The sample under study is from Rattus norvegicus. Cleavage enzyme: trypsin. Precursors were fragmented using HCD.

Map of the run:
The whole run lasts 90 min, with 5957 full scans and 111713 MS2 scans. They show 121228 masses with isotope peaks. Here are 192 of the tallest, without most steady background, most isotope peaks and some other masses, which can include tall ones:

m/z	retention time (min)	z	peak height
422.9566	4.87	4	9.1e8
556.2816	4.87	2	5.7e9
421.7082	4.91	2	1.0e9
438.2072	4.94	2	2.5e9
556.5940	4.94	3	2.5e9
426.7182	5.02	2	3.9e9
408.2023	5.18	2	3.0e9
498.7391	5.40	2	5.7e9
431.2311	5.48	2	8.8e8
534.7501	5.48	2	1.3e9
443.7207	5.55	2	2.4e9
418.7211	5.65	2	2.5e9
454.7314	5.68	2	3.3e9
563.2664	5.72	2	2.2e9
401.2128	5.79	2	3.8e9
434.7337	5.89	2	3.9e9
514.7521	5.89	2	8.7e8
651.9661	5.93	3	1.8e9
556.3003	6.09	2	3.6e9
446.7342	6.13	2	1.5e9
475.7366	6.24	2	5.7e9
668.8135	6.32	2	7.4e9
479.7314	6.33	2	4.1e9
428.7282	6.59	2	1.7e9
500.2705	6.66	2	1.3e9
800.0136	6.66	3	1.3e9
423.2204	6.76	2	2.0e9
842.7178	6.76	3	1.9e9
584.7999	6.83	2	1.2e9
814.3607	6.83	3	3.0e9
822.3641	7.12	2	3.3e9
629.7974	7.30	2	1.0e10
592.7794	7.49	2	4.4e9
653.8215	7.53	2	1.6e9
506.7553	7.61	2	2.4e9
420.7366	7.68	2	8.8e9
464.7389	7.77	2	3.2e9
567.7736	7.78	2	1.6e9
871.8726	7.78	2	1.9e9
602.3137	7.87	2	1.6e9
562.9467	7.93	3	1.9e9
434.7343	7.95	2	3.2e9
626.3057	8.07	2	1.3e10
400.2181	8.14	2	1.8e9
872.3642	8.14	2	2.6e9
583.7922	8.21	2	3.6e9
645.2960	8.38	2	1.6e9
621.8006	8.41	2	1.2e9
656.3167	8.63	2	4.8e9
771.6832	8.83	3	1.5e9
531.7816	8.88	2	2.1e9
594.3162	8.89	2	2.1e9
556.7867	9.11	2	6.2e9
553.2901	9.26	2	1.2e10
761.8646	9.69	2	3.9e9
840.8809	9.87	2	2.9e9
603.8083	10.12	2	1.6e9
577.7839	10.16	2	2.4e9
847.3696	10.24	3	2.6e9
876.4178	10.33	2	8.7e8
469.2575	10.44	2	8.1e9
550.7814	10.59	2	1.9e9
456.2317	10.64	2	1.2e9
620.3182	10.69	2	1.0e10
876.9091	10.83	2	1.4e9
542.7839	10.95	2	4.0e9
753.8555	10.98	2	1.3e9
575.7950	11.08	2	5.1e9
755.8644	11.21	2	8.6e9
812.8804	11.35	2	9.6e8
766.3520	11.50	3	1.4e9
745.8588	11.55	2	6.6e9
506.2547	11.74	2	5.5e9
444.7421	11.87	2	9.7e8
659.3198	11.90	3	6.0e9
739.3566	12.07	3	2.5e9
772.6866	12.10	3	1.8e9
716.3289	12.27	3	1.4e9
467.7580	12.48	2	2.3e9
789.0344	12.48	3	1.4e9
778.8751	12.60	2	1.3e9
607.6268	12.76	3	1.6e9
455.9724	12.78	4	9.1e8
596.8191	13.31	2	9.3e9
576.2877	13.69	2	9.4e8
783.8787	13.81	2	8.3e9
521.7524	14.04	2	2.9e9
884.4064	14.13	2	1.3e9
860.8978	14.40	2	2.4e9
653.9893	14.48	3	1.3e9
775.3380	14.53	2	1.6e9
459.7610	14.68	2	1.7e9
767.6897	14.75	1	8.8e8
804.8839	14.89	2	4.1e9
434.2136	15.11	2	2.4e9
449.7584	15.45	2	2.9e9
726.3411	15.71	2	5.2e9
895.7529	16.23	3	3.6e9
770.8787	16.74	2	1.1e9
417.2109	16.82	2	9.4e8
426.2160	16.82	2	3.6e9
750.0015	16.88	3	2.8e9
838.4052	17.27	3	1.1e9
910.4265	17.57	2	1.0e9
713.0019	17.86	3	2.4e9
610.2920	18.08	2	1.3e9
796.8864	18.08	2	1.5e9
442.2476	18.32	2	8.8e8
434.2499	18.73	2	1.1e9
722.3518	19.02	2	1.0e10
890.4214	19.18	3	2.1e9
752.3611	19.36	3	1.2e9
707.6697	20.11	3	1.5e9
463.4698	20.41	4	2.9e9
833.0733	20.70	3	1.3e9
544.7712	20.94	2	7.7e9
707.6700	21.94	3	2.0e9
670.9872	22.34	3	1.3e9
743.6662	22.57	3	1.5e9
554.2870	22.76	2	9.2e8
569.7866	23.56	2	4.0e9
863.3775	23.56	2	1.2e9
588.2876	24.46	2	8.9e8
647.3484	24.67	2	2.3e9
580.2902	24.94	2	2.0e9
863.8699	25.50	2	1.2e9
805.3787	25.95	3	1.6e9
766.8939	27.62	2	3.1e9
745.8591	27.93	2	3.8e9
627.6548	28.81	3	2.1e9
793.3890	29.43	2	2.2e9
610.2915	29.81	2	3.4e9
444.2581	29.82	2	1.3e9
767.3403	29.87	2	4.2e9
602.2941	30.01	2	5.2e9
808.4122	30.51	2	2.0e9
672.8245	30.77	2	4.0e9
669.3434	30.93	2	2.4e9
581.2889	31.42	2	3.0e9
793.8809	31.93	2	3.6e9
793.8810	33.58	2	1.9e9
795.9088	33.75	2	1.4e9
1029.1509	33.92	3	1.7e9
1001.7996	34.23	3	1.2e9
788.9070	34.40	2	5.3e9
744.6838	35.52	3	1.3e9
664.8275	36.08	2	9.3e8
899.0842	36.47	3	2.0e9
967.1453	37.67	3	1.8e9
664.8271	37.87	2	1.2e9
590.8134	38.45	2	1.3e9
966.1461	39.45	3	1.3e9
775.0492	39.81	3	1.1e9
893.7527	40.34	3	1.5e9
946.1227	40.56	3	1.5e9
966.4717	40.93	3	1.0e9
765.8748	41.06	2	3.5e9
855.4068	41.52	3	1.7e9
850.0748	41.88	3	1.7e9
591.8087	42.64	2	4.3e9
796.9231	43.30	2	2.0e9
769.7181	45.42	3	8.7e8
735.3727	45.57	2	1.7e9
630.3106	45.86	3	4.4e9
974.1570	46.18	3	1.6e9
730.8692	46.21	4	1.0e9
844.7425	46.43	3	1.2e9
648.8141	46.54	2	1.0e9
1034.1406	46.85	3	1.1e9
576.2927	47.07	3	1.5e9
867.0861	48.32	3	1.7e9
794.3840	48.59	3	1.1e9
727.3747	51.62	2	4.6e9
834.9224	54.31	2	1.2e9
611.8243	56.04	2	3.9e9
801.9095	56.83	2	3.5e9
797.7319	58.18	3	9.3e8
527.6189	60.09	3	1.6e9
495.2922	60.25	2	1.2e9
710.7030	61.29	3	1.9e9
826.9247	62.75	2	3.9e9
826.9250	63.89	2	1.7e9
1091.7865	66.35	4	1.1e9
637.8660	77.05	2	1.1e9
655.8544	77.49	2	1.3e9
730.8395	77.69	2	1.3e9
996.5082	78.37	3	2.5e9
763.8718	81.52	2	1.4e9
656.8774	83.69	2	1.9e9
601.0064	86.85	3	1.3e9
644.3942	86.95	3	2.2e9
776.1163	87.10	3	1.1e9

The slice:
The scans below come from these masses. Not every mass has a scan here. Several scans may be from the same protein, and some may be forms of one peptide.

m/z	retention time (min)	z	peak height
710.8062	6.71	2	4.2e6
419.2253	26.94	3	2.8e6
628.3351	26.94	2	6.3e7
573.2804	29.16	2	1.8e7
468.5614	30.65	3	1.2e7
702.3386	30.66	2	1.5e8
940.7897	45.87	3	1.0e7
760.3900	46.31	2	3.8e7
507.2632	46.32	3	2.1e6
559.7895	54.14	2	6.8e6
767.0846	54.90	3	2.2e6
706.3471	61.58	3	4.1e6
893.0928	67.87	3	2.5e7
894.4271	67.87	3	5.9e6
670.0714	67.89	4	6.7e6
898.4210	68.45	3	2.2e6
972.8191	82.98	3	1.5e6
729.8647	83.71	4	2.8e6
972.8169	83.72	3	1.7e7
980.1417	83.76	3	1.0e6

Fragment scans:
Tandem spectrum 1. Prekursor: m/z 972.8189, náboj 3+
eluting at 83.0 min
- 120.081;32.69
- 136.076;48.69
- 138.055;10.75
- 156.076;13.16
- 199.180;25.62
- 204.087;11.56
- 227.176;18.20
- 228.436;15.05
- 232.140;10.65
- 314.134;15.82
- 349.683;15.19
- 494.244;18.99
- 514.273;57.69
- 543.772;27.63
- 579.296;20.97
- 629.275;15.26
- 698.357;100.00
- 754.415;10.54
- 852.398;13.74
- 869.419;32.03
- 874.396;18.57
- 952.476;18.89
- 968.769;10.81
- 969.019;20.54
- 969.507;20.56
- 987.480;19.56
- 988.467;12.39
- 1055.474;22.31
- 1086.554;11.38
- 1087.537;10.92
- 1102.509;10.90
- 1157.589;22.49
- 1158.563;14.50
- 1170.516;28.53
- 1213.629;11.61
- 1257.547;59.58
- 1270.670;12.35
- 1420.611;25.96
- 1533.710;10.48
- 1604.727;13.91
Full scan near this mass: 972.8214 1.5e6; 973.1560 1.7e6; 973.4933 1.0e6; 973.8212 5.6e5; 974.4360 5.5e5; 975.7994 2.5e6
Peak labels:
232.140	y(2)+ +GR
514.273	y(5)+ +PGQ
698.357	y(7)+ +PS
349.683	y(7)++
869.419	y(9)+ +GN
1055.474	y(11)+ +GE
1170.516	y(12)+ +D
1257.547	y(13)+ +S
629.275	y(13)++
1420.611	y(14)+ +Y
1533.710	y(15)+ +L
1604.727	y(16)+ +A
852.398	y(17)++ +V
227.176	b(2)+ +LI
1213.629	b(11)+
199.180	a(2)+
314.134	internal PDT
136.076	Imm-Y
Best candidate: LIPDTPYSVNIVALYSDGEGNPSPGQGR
Confidence: 0.90
Source protein: Collagen type XII alpha 1 chain (Col12a1, A0A0G2KAJ7)

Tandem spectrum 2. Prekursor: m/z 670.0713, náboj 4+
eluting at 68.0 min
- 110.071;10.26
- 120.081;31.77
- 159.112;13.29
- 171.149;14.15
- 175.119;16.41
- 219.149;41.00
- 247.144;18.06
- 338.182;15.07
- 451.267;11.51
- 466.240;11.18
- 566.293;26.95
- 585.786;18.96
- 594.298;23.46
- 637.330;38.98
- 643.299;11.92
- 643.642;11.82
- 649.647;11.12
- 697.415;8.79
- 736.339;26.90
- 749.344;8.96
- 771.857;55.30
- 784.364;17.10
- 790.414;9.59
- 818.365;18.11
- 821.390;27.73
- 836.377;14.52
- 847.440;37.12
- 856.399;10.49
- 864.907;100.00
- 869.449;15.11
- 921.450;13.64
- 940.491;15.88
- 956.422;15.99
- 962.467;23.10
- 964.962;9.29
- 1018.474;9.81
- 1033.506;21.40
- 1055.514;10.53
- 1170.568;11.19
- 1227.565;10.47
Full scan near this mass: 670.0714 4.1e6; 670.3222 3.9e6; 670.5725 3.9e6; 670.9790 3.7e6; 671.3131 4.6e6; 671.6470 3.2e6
Peak labels:
175.119	y(1)+ +R
338.182	y(2)+ +Y
466.240	y(3)+ +Q
594.298	y(4)+ +Q
790.414	y(6)+ +PV
847.440	y(7)+ +G
962.467	y(8)+ +D
1033.506	y(9)+ +A
1170.568	y(10)+ +H
585.786	y(10)++
643.299	y(11)++ +D
736.339	y(12)++ +W
771.857	y(13)++ +A
821.390	y(14)++ +V
864.907	y(15)++ +S
921.450	y(16)++ +L
964.962	y(17)++ +S
643.642	y(17)+++
247.144	b(2)+ +VF
749.344	b(7)+
836.377	b(8)+ +S
856.399	y(15)-NH3++
818.365	b(8)-H2O+
1018.474	b(10)-H2O+
219.149	a(2)+
110.071	Imm-H
120.081	Imm-F
Best candidate: VFGETTNSLSVAWDHADGPVQQYR
Confidence: 0.99
Source protein: Collagen type XII alpha 1 chain (Col12a1, A0A0G2KAJ7)

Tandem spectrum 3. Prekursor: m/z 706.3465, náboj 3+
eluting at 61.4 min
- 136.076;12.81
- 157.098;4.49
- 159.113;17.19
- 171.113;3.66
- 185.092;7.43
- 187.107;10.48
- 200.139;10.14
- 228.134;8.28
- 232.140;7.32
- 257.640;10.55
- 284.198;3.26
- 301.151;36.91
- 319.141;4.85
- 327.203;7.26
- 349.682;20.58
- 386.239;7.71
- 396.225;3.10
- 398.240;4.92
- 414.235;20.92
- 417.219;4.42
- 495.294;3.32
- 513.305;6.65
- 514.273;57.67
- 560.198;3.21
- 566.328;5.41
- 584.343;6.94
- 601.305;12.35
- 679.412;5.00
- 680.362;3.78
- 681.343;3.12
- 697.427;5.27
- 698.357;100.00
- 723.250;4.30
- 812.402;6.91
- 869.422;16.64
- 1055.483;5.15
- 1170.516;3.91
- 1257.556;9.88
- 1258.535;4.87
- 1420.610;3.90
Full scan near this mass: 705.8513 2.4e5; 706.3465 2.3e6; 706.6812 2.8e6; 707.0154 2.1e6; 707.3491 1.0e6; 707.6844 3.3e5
Relative to scan 1, the neutral mass is about 799.42 Da lighter. Shared peaks include that scan's y(5)+, y(7)+, y(7)++, y(9)+, y(11)+, y(12)+, y(13)+ and y(14)+.
Peak labels:
232.140	y(2)+ +GR
417.219	y(4)+ +GQ
514.273	y(5)+ +P
257.640	y(5)++
601.305	y(6)+ +S
698.357	y(7)+ +P
349.682	y(7)++
812.402	y(8)+ +N
869.422	y(9)+ +G
1055.483	y(11)+ +GE
1170.516	y(12)+ +D
1257.556	y(13)+ +S
1420.610	y(14)+ +Y
187.107	b(2)+ +SV
301.151	b(3)+ +N
414.235	b(4)+ +I
513.305	b(5)+ +V
584.343	b(6)+ +A
697.427	b(7)+ +L
396.225	b(4)-H2O+
495.294	b(5)-H2O+
566.328	b(6)-H2O+
679.412	b(7)-H2O+
159.113	a(2)+
386.239	a(4)+
157.098	internal PS-CO
171.113	internal VA
185.092	internal PS
200.139	internal NI-CO
228.134	internal NI
284.198	internal IVA
327.203	internal VNI
398.240	internal NIVA
136.076	Imm-Y
Best candidate: SVNIVALYSDGEGNPSPGQGR
Confidence: 0.99
Source protein: Collagen type XII alpha 1 chain (Col12a1, A0A0G2KAJ7)

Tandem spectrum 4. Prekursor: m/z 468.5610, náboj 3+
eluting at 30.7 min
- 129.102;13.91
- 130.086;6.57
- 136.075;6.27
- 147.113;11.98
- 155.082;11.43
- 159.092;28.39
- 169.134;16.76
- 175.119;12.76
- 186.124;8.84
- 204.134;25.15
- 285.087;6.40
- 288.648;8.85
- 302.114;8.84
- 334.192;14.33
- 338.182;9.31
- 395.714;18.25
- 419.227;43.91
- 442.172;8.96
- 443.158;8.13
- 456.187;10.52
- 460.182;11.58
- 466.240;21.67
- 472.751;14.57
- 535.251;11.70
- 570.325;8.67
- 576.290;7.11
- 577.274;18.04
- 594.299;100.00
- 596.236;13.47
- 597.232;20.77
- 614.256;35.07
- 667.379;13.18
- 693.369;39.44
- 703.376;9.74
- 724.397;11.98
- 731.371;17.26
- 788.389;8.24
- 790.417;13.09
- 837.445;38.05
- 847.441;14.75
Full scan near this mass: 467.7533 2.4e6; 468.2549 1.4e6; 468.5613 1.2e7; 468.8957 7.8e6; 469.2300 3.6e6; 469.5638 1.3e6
Peak labels:
175.119	y(1)+ +R
338.182	y(2)+ +Y
466.240	y(3)+ +Q
594.299	y(4)+ +Q
693.369	y(5)+ +V
790.417	y(6)+ +P
395.714	y(6)++
847.441	y(7)+ +G
472.751	y(8)++ +P
302.114	b(2)+ +WD
460.182	b(4)+ +SA
614.256	b(6)+ +PG
576.290	y(4)-H2O+
577.274	y(4)-NH3+
442.172	b(4)-H2O+
155.082	internal PG
136.075	Imm-Y
159.092	Imm-W
Best candidate: WDSAPGPVQQYR
Confidence: 0.99
Source protein: Collagen type XII alpha 1 chain (Col12a1, A0A0G2KAJ7)

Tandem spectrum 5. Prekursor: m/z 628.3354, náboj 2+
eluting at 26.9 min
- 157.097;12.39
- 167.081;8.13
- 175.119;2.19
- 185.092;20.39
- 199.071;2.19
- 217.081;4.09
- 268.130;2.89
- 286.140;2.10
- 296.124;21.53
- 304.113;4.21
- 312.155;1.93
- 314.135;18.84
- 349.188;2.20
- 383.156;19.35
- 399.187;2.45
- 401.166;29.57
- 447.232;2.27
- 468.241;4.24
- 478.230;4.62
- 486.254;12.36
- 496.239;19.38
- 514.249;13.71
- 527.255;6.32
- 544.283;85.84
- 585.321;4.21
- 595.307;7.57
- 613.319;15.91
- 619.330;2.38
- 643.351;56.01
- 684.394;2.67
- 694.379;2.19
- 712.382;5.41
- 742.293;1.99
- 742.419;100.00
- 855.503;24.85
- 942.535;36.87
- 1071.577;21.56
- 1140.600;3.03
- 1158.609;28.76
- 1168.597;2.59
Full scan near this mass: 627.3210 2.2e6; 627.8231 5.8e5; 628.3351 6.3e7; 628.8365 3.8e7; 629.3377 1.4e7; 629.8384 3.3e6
Peak labels:
175.119	y(1)+ +R
447.232	y(4)+ +GNT
544.283	y(5)+ +P
643.351	y(6)+ +V
742.419	y(7)+ +V
855.503	y(8)+ +I
942.535	y(9)+ +S
1071.577	y(10)+ +E
1158.609	y(11)+ +S
185.092	b(2)+ +PS
314.135	b(3)+ +E
401.166	b(4)+ +S
514.249	b(5)+ +I
613.319	b(6)+ +V
712.382	b(7)+ +V
527.255	y(5)-NH3+
1140.600	y(11)-H2O+
167.081	b(2)-H2O+
296.124	b(3)-H2O+
383.156	b(4)-H2O+
496.239	b(5)-H2O+
595.307	b(6)-H2O+
694.379	b(7)-H2O+
157.097	a(2)+
286.140	a(3)+
486.254	a(5)+
585.321	a(6)+
684.394	a(7)+
619.330	parent-H2O++
199.071	internal SE-H2O
217.081	internal SE
304.113	internal SES
Best candidate: PSESIVVPGNTR
Confidence: 0.99
Source protein: Collagen type XII alpha 1 chain (Col12a1, A0A0G2KAJ7)

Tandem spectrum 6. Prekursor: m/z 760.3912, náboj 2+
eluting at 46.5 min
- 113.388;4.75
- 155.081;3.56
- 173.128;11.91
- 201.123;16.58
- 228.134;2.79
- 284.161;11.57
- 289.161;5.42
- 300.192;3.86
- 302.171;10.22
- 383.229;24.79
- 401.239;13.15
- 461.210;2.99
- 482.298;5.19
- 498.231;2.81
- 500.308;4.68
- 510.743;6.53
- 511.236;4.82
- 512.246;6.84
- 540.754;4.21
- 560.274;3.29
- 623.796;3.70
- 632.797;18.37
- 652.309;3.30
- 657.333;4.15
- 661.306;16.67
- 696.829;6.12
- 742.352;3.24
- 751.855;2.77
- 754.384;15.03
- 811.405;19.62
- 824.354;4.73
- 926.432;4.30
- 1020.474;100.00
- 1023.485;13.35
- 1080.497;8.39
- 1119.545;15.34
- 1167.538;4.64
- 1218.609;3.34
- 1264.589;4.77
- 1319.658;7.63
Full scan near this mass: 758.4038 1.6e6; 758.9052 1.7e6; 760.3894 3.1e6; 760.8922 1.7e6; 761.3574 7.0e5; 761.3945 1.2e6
Peak labels:
289.161	y(3)+ +GGR
461.210	y(5)+ +GD
824.354	y(8)+ +YAE
1020.474	y(10)+ +PV
510.743	y(10)++
1119.545	y(11)+ +V
560.274	y(11)++
1218.609	y(12)+ +V
1319.658	y(13)+ +T
201.123	b(2)+ +TV
302.171	b(3)+ +T
401.239	b(4)+ +V
500.308	b(5)+ +V
284.161	b(3)-H2O+
383.229	b(4)-H2O+
482.298	b(5)-H2O+
173.128	a(2)+
300.192	internal VTV
Best candidate: TVTVVPVYAEGDGGR
Confidence: 0.99
Source protein: Collagen type XII alpha 1 chain (Col12a1, A0A0G2KAJ7)

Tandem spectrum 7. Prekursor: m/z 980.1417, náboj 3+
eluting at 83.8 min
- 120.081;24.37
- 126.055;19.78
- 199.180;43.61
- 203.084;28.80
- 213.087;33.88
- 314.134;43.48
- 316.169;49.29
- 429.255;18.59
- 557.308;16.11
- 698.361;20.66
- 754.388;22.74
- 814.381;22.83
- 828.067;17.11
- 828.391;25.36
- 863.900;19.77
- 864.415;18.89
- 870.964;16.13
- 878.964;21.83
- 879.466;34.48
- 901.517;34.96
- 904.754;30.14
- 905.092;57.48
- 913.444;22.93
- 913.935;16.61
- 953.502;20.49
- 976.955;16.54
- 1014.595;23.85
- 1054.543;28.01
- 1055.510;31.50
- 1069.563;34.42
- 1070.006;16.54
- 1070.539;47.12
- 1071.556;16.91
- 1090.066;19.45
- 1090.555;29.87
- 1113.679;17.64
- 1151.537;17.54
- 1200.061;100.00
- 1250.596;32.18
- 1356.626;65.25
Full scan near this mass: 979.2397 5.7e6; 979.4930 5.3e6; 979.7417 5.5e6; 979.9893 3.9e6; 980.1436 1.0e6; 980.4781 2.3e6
Peak labels:
698.361	y(7)+
976.955	y(19)++
1070.006	y(21)++ +SV
1151.537	y(22)++ +Y
1200.061	y(23)++ +P
1250.596	y(24)++ +T
1356.626	y(26)++ +PD
904.754	y(26)+++
199.180	a(2)+
314.134	internal PDT
905.092	y(26)+++ isotope
Best candidate: LIPDTPYSVNIVALYSDGEGNPSPGQGR with a sodium ion in place of a proton (+21.982 Da) (unlocalised)
Confidence: 0.40
Source protein: Collagen type XII alpha 1 chain (Col12a1, A0A0G2KAJ7), if the peptide is right

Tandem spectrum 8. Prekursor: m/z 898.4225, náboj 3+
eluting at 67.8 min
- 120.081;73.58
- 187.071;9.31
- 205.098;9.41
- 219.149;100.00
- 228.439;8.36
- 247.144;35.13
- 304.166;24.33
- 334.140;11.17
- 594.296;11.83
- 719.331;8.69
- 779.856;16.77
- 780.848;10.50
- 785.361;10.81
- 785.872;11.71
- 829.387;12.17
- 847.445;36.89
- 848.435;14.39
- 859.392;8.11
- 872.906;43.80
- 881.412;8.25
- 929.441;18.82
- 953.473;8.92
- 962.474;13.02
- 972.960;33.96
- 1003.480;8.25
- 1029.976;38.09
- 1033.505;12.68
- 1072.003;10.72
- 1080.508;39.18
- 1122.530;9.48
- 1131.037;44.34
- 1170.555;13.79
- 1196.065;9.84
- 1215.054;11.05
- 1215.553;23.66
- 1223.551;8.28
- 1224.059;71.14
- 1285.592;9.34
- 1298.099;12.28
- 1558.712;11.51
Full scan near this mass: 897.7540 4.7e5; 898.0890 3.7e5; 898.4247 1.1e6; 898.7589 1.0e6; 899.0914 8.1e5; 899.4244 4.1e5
Relative to scan 2, the neutral mass is about 15.99 Da heavier. Shared peaks include that scan's b(2)+, y(4)+, y(7)+, y(8)+, y(9)+ and y(10)+. Shifted by that mass, divided by the ion's charge: that scan's y(13)++ to 779.856, y(14)++ to 829.387, y(15)++ to 872.906, y(16)++ to 929.441, y(17)++ to 972.960.
Peak labels:
594.296	y(4)+
847.445	y(7)+ +GPV
962.474	y(8)+ +D
1033.505	y(9)+ +A
1170.555	y(10)+ +H
1285.592	y(11)+ +D
1558.712	y(13)+ +AW[+15.9949]
779.856	y(13)++
829.387	y(14)++ +V
872.906	y(15)++ +S
929.441	y(16)++ +L
972.960	y(17)++ +S
1029.976	y(18)++ +N
1080.508	y(19)++ +T
1131.037	y(20)++ +T
1224.059	y(22)++ +GE
247.144	b(2)+ +VF
304.166	b(3)+ +G
1072.003	y(19)-NH3++
1122.530	y(20)-NH3++
1215.054	y(22)-H2O++
1215.553	y(22)-NH3++
219.149	a(2)+
187.071	internal GE
205.098	internal FG
334.140	internal FGE
120.081	Imm-F
Best candidate: VFGETTNSLSVAW[+15.9949]DHADGPVQQYR
Confidence: 0.75
Source protein: Collagen type XII alpha 1 chain (Col12a1, A0A0G2KAJ7), if the peptide is right

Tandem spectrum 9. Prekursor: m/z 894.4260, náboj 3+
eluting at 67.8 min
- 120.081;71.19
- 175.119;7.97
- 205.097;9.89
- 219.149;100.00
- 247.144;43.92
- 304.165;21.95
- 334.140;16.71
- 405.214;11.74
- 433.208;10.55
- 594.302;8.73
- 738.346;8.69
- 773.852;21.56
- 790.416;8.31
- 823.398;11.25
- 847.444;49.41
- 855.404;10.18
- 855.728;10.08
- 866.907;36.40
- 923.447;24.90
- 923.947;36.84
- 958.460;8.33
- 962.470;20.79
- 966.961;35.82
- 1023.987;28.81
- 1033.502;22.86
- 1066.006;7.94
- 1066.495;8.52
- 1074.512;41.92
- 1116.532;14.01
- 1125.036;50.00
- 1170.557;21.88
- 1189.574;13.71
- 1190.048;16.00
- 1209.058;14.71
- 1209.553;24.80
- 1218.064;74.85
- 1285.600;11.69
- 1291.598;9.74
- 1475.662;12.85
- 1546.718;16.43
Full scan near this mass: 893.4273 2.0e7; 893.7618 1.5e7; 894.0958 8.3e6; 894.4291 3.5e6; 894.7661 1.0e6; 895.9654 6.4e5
Compared with scan 2, the neutral mass is about 4.00 Da heavier. Shared peaks include scan 2's b(2)+, y(1)+, y(4)+, y(6)+, y(7)+, y(8)+, y(9)+ and y(10)+. Shifted by that mass, divided by the ion's charge: scan 2's y(12)++ to 738.346, y(13)++ to 773.852, y(14)++ to 823.398, y(15)++ to 866.907, y(16)++ to 923.447.
Peak labels:
175.119	y(1)+ +R
594.302	y(4)+ +QQY
790.416	y(6)+ +PV
847.444	y(7)+ +G
962.470	y(8)+ +D
1033.502	y(9)+ +A
1170.557	y(10)+ +H
1285.600	y(11)+ +D
1475.662	y(12)+ +W[+3.9949]
738.346	y(12)++
1546.718	y(13)+ +A
773.852	y(13)++
823.398	y(14)++ +V
866.907	y(15)++ +S
923.447	y(16)++ +L
966.961	y(17)++ +S
1023.987	y(18)++ +N
1074.512	y(19)++ +T
1125.036	y(20)++ +T
1189.574	y(21)++ +E
1218.064	y(22)++ +G
1291.598	y(23)++ +F
247.144	b(2)+ +VF
304.165	b(3)+ +G
433.208	b(4)+ +E
958.460	y(17)-NH3++
1066.006	y(19)-NH3++
1116.532	y(20)-NH3++
1209.058	y(22)-H2O++
1209.553	y(22)-NH3++
219.149	a(2)+
405.214	a(4)+
205.097	internal FG
334.140	internal FGE
120.081	Imm-F
923.947	y(16)++ isotope
Best candidate: VFGETTNSLSVAW[+3.9949]DHADGPVQQYR
Confidence: 0.90
Source protein: Collagen type XII alpha 1 chain (Col12a1, A0A0G2KAJ7)

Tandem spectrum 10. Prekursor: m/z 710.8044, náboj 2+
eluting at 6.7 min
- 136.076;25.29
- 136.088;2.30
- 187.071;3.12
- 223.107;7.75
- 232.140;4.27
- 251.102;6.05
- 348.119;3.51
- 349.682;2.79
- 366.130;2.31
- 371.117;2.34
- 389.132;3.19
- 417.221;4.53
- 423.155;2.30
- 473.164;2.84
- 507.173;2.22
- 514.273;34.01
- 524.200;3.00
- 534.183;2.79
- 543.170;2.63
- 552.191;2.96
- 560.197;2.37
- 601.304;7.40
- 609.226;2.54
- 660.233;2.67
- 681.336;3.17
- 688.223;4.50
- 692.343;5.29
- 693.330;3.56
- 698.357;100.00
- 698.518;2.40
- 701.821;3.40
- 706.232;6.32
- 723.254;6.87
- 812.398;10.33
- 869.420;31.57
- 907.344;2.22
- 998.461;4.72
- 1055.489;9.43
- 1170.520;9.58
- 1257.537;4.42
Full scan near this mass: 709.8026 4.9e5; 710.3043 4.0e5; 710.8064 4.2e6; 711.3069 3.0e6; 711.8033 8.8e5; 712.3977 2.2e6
Against scan 3, the neutral mass is about 696.42 Da lighter. Recurring here: that scan's y(6)+, y(7)+, y(7)++, y(8)+, y(9)+, y(11)+, y(12)+ and y(13)+.
Peak labels:
232.140	y(2)+ +GR
417.221	y(4)+ +GQ
514.273	y(5)+ +P
601.304	y(6)+ +S
698.357	y(7)+ +P
349.682	y(7)++
812.398	y(8)+ +N
869.420	y(9)+ +G
998.461	y(10)+ +E
1055.489	y(11)+ +G
1170.520	y(12)+ +D
1257.537	y(13)+ +S
251.102	b(2)+ +YS
366.130	b(3)+ +D
423.155	b(4)+ +G
552.191	b(5)+ +E
723.254	b(7)+ +GN
907.344	b(9)+ +PS
681.336	y(7)-NH3+
348.119	b(3)-H2O+
534.183	b(5)-H2O+
706.232	b(7)-NH3+
223.107	a(2)+
524.200	a(5)+
187.071	internal GE
389.132	internal SDGE
136.076	Imm-Y
Best candidate: YSDGEGNPSPGQGR
Confidence: 0.99
Source protein: Collagen type XII alpha 1 chain (Col12a1, A0A0G2KAJ7)

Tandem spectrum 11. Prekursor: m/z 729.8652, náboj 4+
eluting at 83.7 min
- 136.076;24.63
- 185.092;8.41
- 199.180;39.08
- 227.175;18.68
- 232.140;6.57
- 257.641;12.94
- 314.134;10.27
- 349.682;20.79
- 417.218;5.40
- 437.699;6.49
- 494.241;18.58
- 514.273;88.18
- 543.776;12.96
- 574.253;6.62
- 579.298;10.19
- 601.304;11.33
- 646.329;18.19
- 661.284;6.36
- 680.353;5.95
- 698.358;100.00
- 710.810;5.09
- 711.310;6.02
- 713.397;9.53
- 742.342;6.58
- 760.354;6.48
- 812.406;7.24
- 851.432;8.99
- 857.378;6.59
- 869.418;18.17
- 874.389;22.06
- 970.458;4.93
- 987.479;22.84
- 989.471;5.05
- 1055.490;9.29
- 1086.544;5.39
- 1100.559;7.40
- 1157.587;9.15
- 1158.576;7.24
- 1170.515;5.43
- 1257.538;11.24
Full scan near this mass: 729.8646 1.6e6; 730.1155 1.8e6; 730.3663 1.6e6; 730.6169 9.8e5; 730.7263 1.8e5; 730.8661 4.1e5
Same neutral mass as scan 1, at another charge. Shared peaks include that scan's y(2)+, y(5)+, y(7)+, y(7)++, y(9)+, y(11)+, y(12)+ and y(13)+.
Peak labels:
232.140	y(2)+ +GR
417.218	y(4)+ +GQ
514.273	y(5)+ +P
257.641	y(5)++
601.304	y(6)+ +S
698.358	y(7)+ +P
349.682	y(7)++
812.406	y(8)+ +N
869.418	y(9)+ +G
1055.490	y(11)+ +GE
1170.515	y(12)+ +D
1257.538	y(13)+ +S
710.810	y(14)++ +Y
227.175	b(2)+ +LI
1100.559	b(10)+
680.353	y(7)-H2O+
199.180	a(2)+
185.092	internal PS
314.134	internal PDT
574.253	internal PDTPY
661.284	internal PDTPYS
136.076	Imm-Y
711.310	y(14)++ isotope
Best candidate: LIPDTPYSVNIVALYSDGEGNPSPGQGR
Confidence: 0.90
Source protein: Collagen type XII alpha 1 chain (Col12a1, A0A0G2KAJ7)

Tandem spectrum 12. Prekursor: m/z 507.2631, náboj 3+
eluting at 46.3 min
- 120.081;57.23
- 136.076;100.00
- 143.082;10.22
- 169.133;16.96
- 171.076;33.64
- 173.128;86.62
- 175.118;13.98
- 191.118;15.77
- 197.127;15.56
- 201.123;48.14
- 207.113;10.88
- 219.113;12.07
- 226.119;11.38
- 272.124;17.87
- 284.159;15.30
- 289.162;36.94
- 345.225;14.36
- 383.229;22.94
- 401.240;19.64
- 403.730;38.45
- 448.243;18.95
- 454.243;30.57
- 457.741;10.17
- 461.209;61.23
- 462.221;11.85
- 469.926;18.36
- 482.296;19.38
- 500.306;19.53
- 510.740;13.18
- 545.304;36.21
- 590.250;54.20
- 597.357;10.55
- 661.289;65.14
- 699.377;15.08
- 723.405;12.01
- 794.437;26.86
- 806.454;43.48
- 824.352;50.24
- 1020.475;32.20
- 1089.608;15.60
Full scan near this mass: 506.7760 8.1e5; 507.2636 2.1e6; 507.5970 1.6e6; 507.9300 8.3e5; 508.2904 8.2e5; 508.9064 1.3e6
Same neutral mass as scan 6, at another charge and at about the same time. The peaks in common include that scan's b(2)+, b(4)+, b(5)+, y(3)+, y(5)+, y(8)+, y(10)+ and y(10)++.
Peak labels:
175.118	y(1)+ +R
289.162	y(3)+ +GG
461.209	y(5)+ +GD
590.250	y(6)+ +E
661.289	y(7)+ +A
824.352	y(8)+ +Y
1020.475	y(10)+ +PV
510.740	y(10)++
201.123	b(2)+ +TV
401.240	b(4)+ +TV
500.306	b(5)+ +V
597.357	b(6)+ +P
284.159	b(3)-H2O+
383.229	b(4)-H2O+
482.296	b(5)-H2O+
173.128	a(2)+
169.133	internal VP-CO
197.127	internal VP
136.076	Imm-Y
Best candidate: TVTVVPVYAEGDGGR
Confidence: 0.99
Source protein: Collagen type XII alpha 1 chain (Col12a1, A0A0G2KAJ7)

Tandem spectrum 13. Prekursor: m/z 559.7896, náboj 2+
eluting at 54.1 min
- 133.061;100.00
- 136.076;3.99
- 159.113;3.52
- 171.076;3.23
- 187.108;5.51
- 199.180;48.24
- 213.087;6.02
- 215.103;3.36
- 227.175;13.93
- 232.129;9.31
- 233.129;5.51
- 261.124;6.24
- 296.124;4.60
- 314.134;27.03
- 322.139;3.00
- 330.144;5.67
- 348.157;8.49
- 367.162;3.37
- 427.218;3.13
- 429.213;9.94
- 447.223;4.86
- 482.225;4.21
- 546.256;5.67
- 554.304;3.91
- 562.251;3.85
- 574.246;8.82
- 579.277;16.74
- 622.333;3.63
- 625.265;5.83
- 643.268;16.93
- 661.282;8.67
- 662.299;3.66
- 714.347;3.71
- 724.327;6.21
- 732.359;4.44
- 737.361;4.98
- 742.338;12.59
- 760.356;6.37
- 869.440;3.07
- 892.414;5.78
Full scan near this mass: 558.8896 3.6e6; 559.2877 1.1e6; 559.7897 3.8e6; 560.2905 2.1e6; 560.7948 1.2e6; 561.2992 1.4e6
Peak labels:
133.061	y(1)+ +N
232.129	y(2)+ +V
482.225	y(4)+ +YS
579.277	y(5)+ +P
227.175	b(2)+ +LI
215.103	y(2)-NH3+
562.251	y(5)-NH3+
869.440	b(8)-H2O+
199.180	a(2)+
159.113	internal SV-CO
187.108	internal SV
213.087	internal PD
233.129	internal PY-CO
261.124	internal PY
296.124	internal PDT-H2O
314.134	internal PDT
330.144	internal PYS-H2O
348.157	internal PYS
427.218	internal IPDT
447.223	internal PYSV
661.282	internal PDTPYS
136.076	Imm-Y
Best candidate: LIPDTPYSVN
Confidence: 0.99
Source protein: Collagen type XII alpha 1 chain (Col12a1, A0A0G2KAJ7)

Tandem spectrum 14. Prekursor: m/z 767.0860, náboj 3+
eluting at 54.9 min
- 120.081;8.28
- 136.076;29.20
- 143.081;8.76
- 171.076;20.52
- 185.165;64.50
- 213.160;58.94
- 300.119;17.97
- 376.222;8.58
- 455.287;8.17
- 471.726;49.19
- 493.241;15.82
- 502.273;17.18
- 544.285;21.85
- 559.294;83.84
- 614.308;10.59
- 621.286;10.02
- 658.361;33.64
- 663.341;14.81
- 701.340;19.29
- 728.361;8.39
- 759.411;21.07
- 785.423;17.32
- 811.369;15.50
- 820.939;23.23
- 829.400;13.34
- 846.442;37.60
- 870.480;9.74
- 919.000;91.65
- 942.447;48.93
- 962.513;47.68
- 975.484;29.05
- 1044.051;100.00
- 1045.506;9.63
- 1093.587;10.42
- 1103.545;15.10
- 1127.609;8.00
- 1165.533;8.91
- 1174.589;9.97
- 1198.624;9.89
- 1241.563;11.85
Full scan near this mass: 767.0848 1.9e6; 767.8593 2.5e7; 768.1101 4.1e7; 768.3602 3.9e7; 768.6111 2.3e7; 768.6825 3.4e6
Peak labels:
544.285	y(5)+
785.423	y(15)++
820.939	y(16)++ +A
870.480	y(17)++ +V
919.000	y(18)++ +P
962.513	y(19)++ +S
1044.051	y(20)++ +Y
1093.587	y(21)++ +V
213.160	b(2)+ +IV
376.222	b(3)+ +Y
185.165	a(2)+
136.076	Imm-Y
Best candidate: IVYSPVAGTRPSESIVVPGNTR
Confidence: 0.90
Source protein: Collagen type XII alpha 1 chain (Col12a1, A0A0G2KAJ7)
Probably mixed in: IVLESLQDTQAQESTVGGGVNR, charge 3, m/z 767.73; its peaks: b(4)+ 455.287, y(5)+ 502.273, y(6)+ 559.294, y(7)+ 658.361, y(8)+ 759.411, y(9)+ 846.442, y(10)+ 975.484, y(11)+ 1103.545, y(12)+ 1174.589

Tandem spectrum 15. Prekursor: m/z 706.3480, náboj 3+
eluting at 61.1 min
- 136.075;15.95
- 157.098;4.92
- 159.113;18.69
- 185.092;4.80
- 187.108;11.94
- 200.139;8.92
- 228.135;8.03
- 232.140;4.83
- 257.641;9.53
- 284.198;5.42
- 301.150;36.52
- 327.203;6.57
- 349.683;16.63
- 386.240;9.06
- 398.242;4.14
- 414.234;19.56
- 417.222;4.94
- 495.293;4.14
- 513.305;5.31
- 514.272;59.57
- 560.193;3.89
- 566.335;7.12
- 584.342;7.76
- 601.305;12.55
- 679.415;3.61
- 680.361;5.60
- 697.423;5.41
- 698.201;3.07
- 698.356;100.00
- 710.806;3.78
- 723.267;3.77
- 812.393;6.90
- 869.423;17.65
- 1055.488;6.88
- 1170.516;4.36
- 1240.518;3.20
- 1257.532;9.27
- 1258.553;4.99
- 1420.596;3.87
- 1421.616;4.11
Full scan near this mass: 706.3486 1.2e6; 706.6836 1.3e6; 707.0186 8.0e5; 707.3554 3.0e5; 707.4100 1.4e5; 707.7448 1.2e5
Same precursor as scan 3 and at about the same time. The peaks in common include that scan's y(7)+, y(7)++, y(8)+, y(9)+, y(11)+, y(12)+, y(13)+ and y(14)+.
Peak labels:
232.140	y(2)+ +GR
417.222	y(4)+ +GQ
514.272	y(5)+ +P
257.641	y(5)++
601.305	y(6)+ +S
698.356	y(7)+ +P
349.683	y(7)++
812.393	y(8)+ +N
869.423	y(9)+ +G
1055.488	y(11)+ +GE
1170.516	y(12)+ +D
1257.532	y(13)+ +S
1420.596	y(14)+ +Y
710.806	y(14)++
187.108	b(2)+ +SV
301.150	b(3)+ +N
414.234	b(4)+ +I
513.305	b(5)+ +V
584.342	b(6)+ +A
697.423	b(7)+ +L
1240.518	y(13)-NH3+
495.293	b(5)-H2O+
566.335	b(6)-H2O+
679.415	b(7)-H2O+
159.113	a(2)+
386.240	a(4)+
157.098	internal PS-CO
185.092	internal PS
200.139	internal NI-CO
228.135	internal NI
284.198	internal IVA
327.203	internal VNI
398.242	internal NIVA
136.075	Imm-Y
Best candidate: SVNIVALYSDGEGNPSPGQGR
Confidence: 0.99
Source protein: Collagen type XII alpha 1 chain (Col12a1, A0A0G2KAJ7)

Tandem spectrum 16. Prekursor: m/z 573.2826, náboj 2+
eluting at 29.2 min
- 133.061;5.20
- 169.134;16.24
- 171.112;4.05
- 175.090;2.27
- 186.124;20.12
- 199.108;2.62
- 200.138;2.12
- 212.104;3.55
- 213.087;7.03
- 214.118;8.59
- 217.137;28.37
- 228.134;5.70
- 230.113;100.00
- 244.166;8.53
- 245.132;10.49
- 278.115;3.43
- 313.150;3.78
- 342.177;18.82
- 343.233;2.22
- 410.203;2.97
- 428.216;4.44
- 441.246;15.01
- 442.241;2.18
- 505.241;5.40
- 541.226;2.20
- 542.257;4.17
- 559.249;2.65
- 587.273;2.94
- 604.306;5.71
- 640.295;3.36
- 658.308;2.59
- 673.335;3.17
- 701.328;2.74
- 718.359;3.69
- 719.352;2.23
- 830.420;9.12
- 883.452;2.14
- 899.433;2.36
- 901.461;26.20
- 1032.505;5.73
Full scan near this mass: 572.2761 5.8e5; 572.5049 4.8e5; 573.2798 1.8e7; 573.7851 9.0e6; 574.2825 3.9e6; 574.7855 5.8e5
Peak labels:
133.061	y(1)+ +N
230.113	y(2)+ +P
428.216	y(4)+ +PT
542.257	y(5)+ +N
214.118	b(2)+ +NV
342.177	b(3)+ +Q
441.246	b(4)+ +V
604.306	b(5)+ +Y
212.104	y(2)-H2O+
213.087	y(2)-NH3+
313.150	y(3)-H2O+
410.203	y(4)-H2O+
701.328	b(6)-NH3+
899.433	b(8)-NH3+
186.124	a(2)+
171.112	internal PT-CO
199.108	internal PT
200.138	internal VQ-CO
228.134	internal VQ
278.115	internal YN
505.241	internal QVYN
Best candidate: NVQVYNPTPN
Confidence: 0.99
Source protein: Collagen type XII alpha 1 chain (Col12a1, A0A0G2KAJ7)

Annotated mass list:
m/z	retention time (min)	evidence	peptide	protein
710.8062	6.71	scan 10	YSDGEGNPSPGQGR	Col12a1
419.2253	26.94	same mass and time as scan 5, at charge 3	PSESIVVPGNTR	Col12a1
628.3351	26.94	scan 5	PSESIVVPGNTR	Col12a1
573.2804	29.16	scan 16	NVQVYNPTPN	Col12a1
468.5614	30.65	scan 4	WDSAPGPVQQYR	Col12a1
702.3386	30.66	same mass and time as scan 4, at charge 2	WDSAPGPVQQYR	Col12a1
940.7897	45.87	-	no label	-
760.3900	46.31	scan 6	TVTVVPVYAEGDGGR	Col12a1
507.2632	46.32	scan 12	TVTVVPVYAEGDGGR	Col12a1
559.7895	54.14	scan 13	LIPDTPYSVN	Col12a1
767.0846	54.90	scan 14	IVYSPVAGTRPSESIVVPGNTR	Col12a1
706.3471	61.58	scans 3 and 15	SVNIVALYSDGEGNPSPGQGR	Col12a1
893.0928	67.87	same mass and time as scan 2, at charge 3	VFGETTNSLSVAWDHADGPVQQYR	Col12a1
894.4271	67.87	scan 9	VFGETTNSLSVAW[+3.9949]DHADGPVQQYR	Col12a1
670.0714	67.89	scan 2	VFGETTNSLSVAWDHADGPVQQYR	Col12a1
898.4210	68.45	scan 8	VFGETTNSLSVAW[+15.9949]DHADGPVQQYR (uncertain)	Col12a1, if the peptide is right
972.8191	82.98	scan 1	LIPDTPYSVNIVALYSDGEGNPSPGQGR	Col12a1
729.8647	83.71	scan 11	LIPDTPYSVNIVALYSDGEGNPSPGQGR	Col12a1
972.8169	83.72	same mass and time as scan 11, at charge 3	LIPDTPYSVNIVALYSDGEGNPSPGQGR	Col12a1
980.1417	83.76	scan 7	LIPDTPYSVNIVALYSDGEGNPSPGQGR with a sodium ion in place of a proton (+21.982 Da); the site is not settled (only a guess)	Col12a1, if the peptide is right

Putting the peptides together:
- Scans 1, 2, 3, 4, 5, 6, 9, 10, 11, 12, 13, 14, 15 and 16: 10 peptides of Collagen type XII alpha 1 chain (Col12a1, A0A0G2KAJ7). These scans cover residues 1911-1925, 1940-1949, 1955-1988, 1995-2022 and 2034-2057 of its 3064 residues. Scans 7 and 8 may belong here too.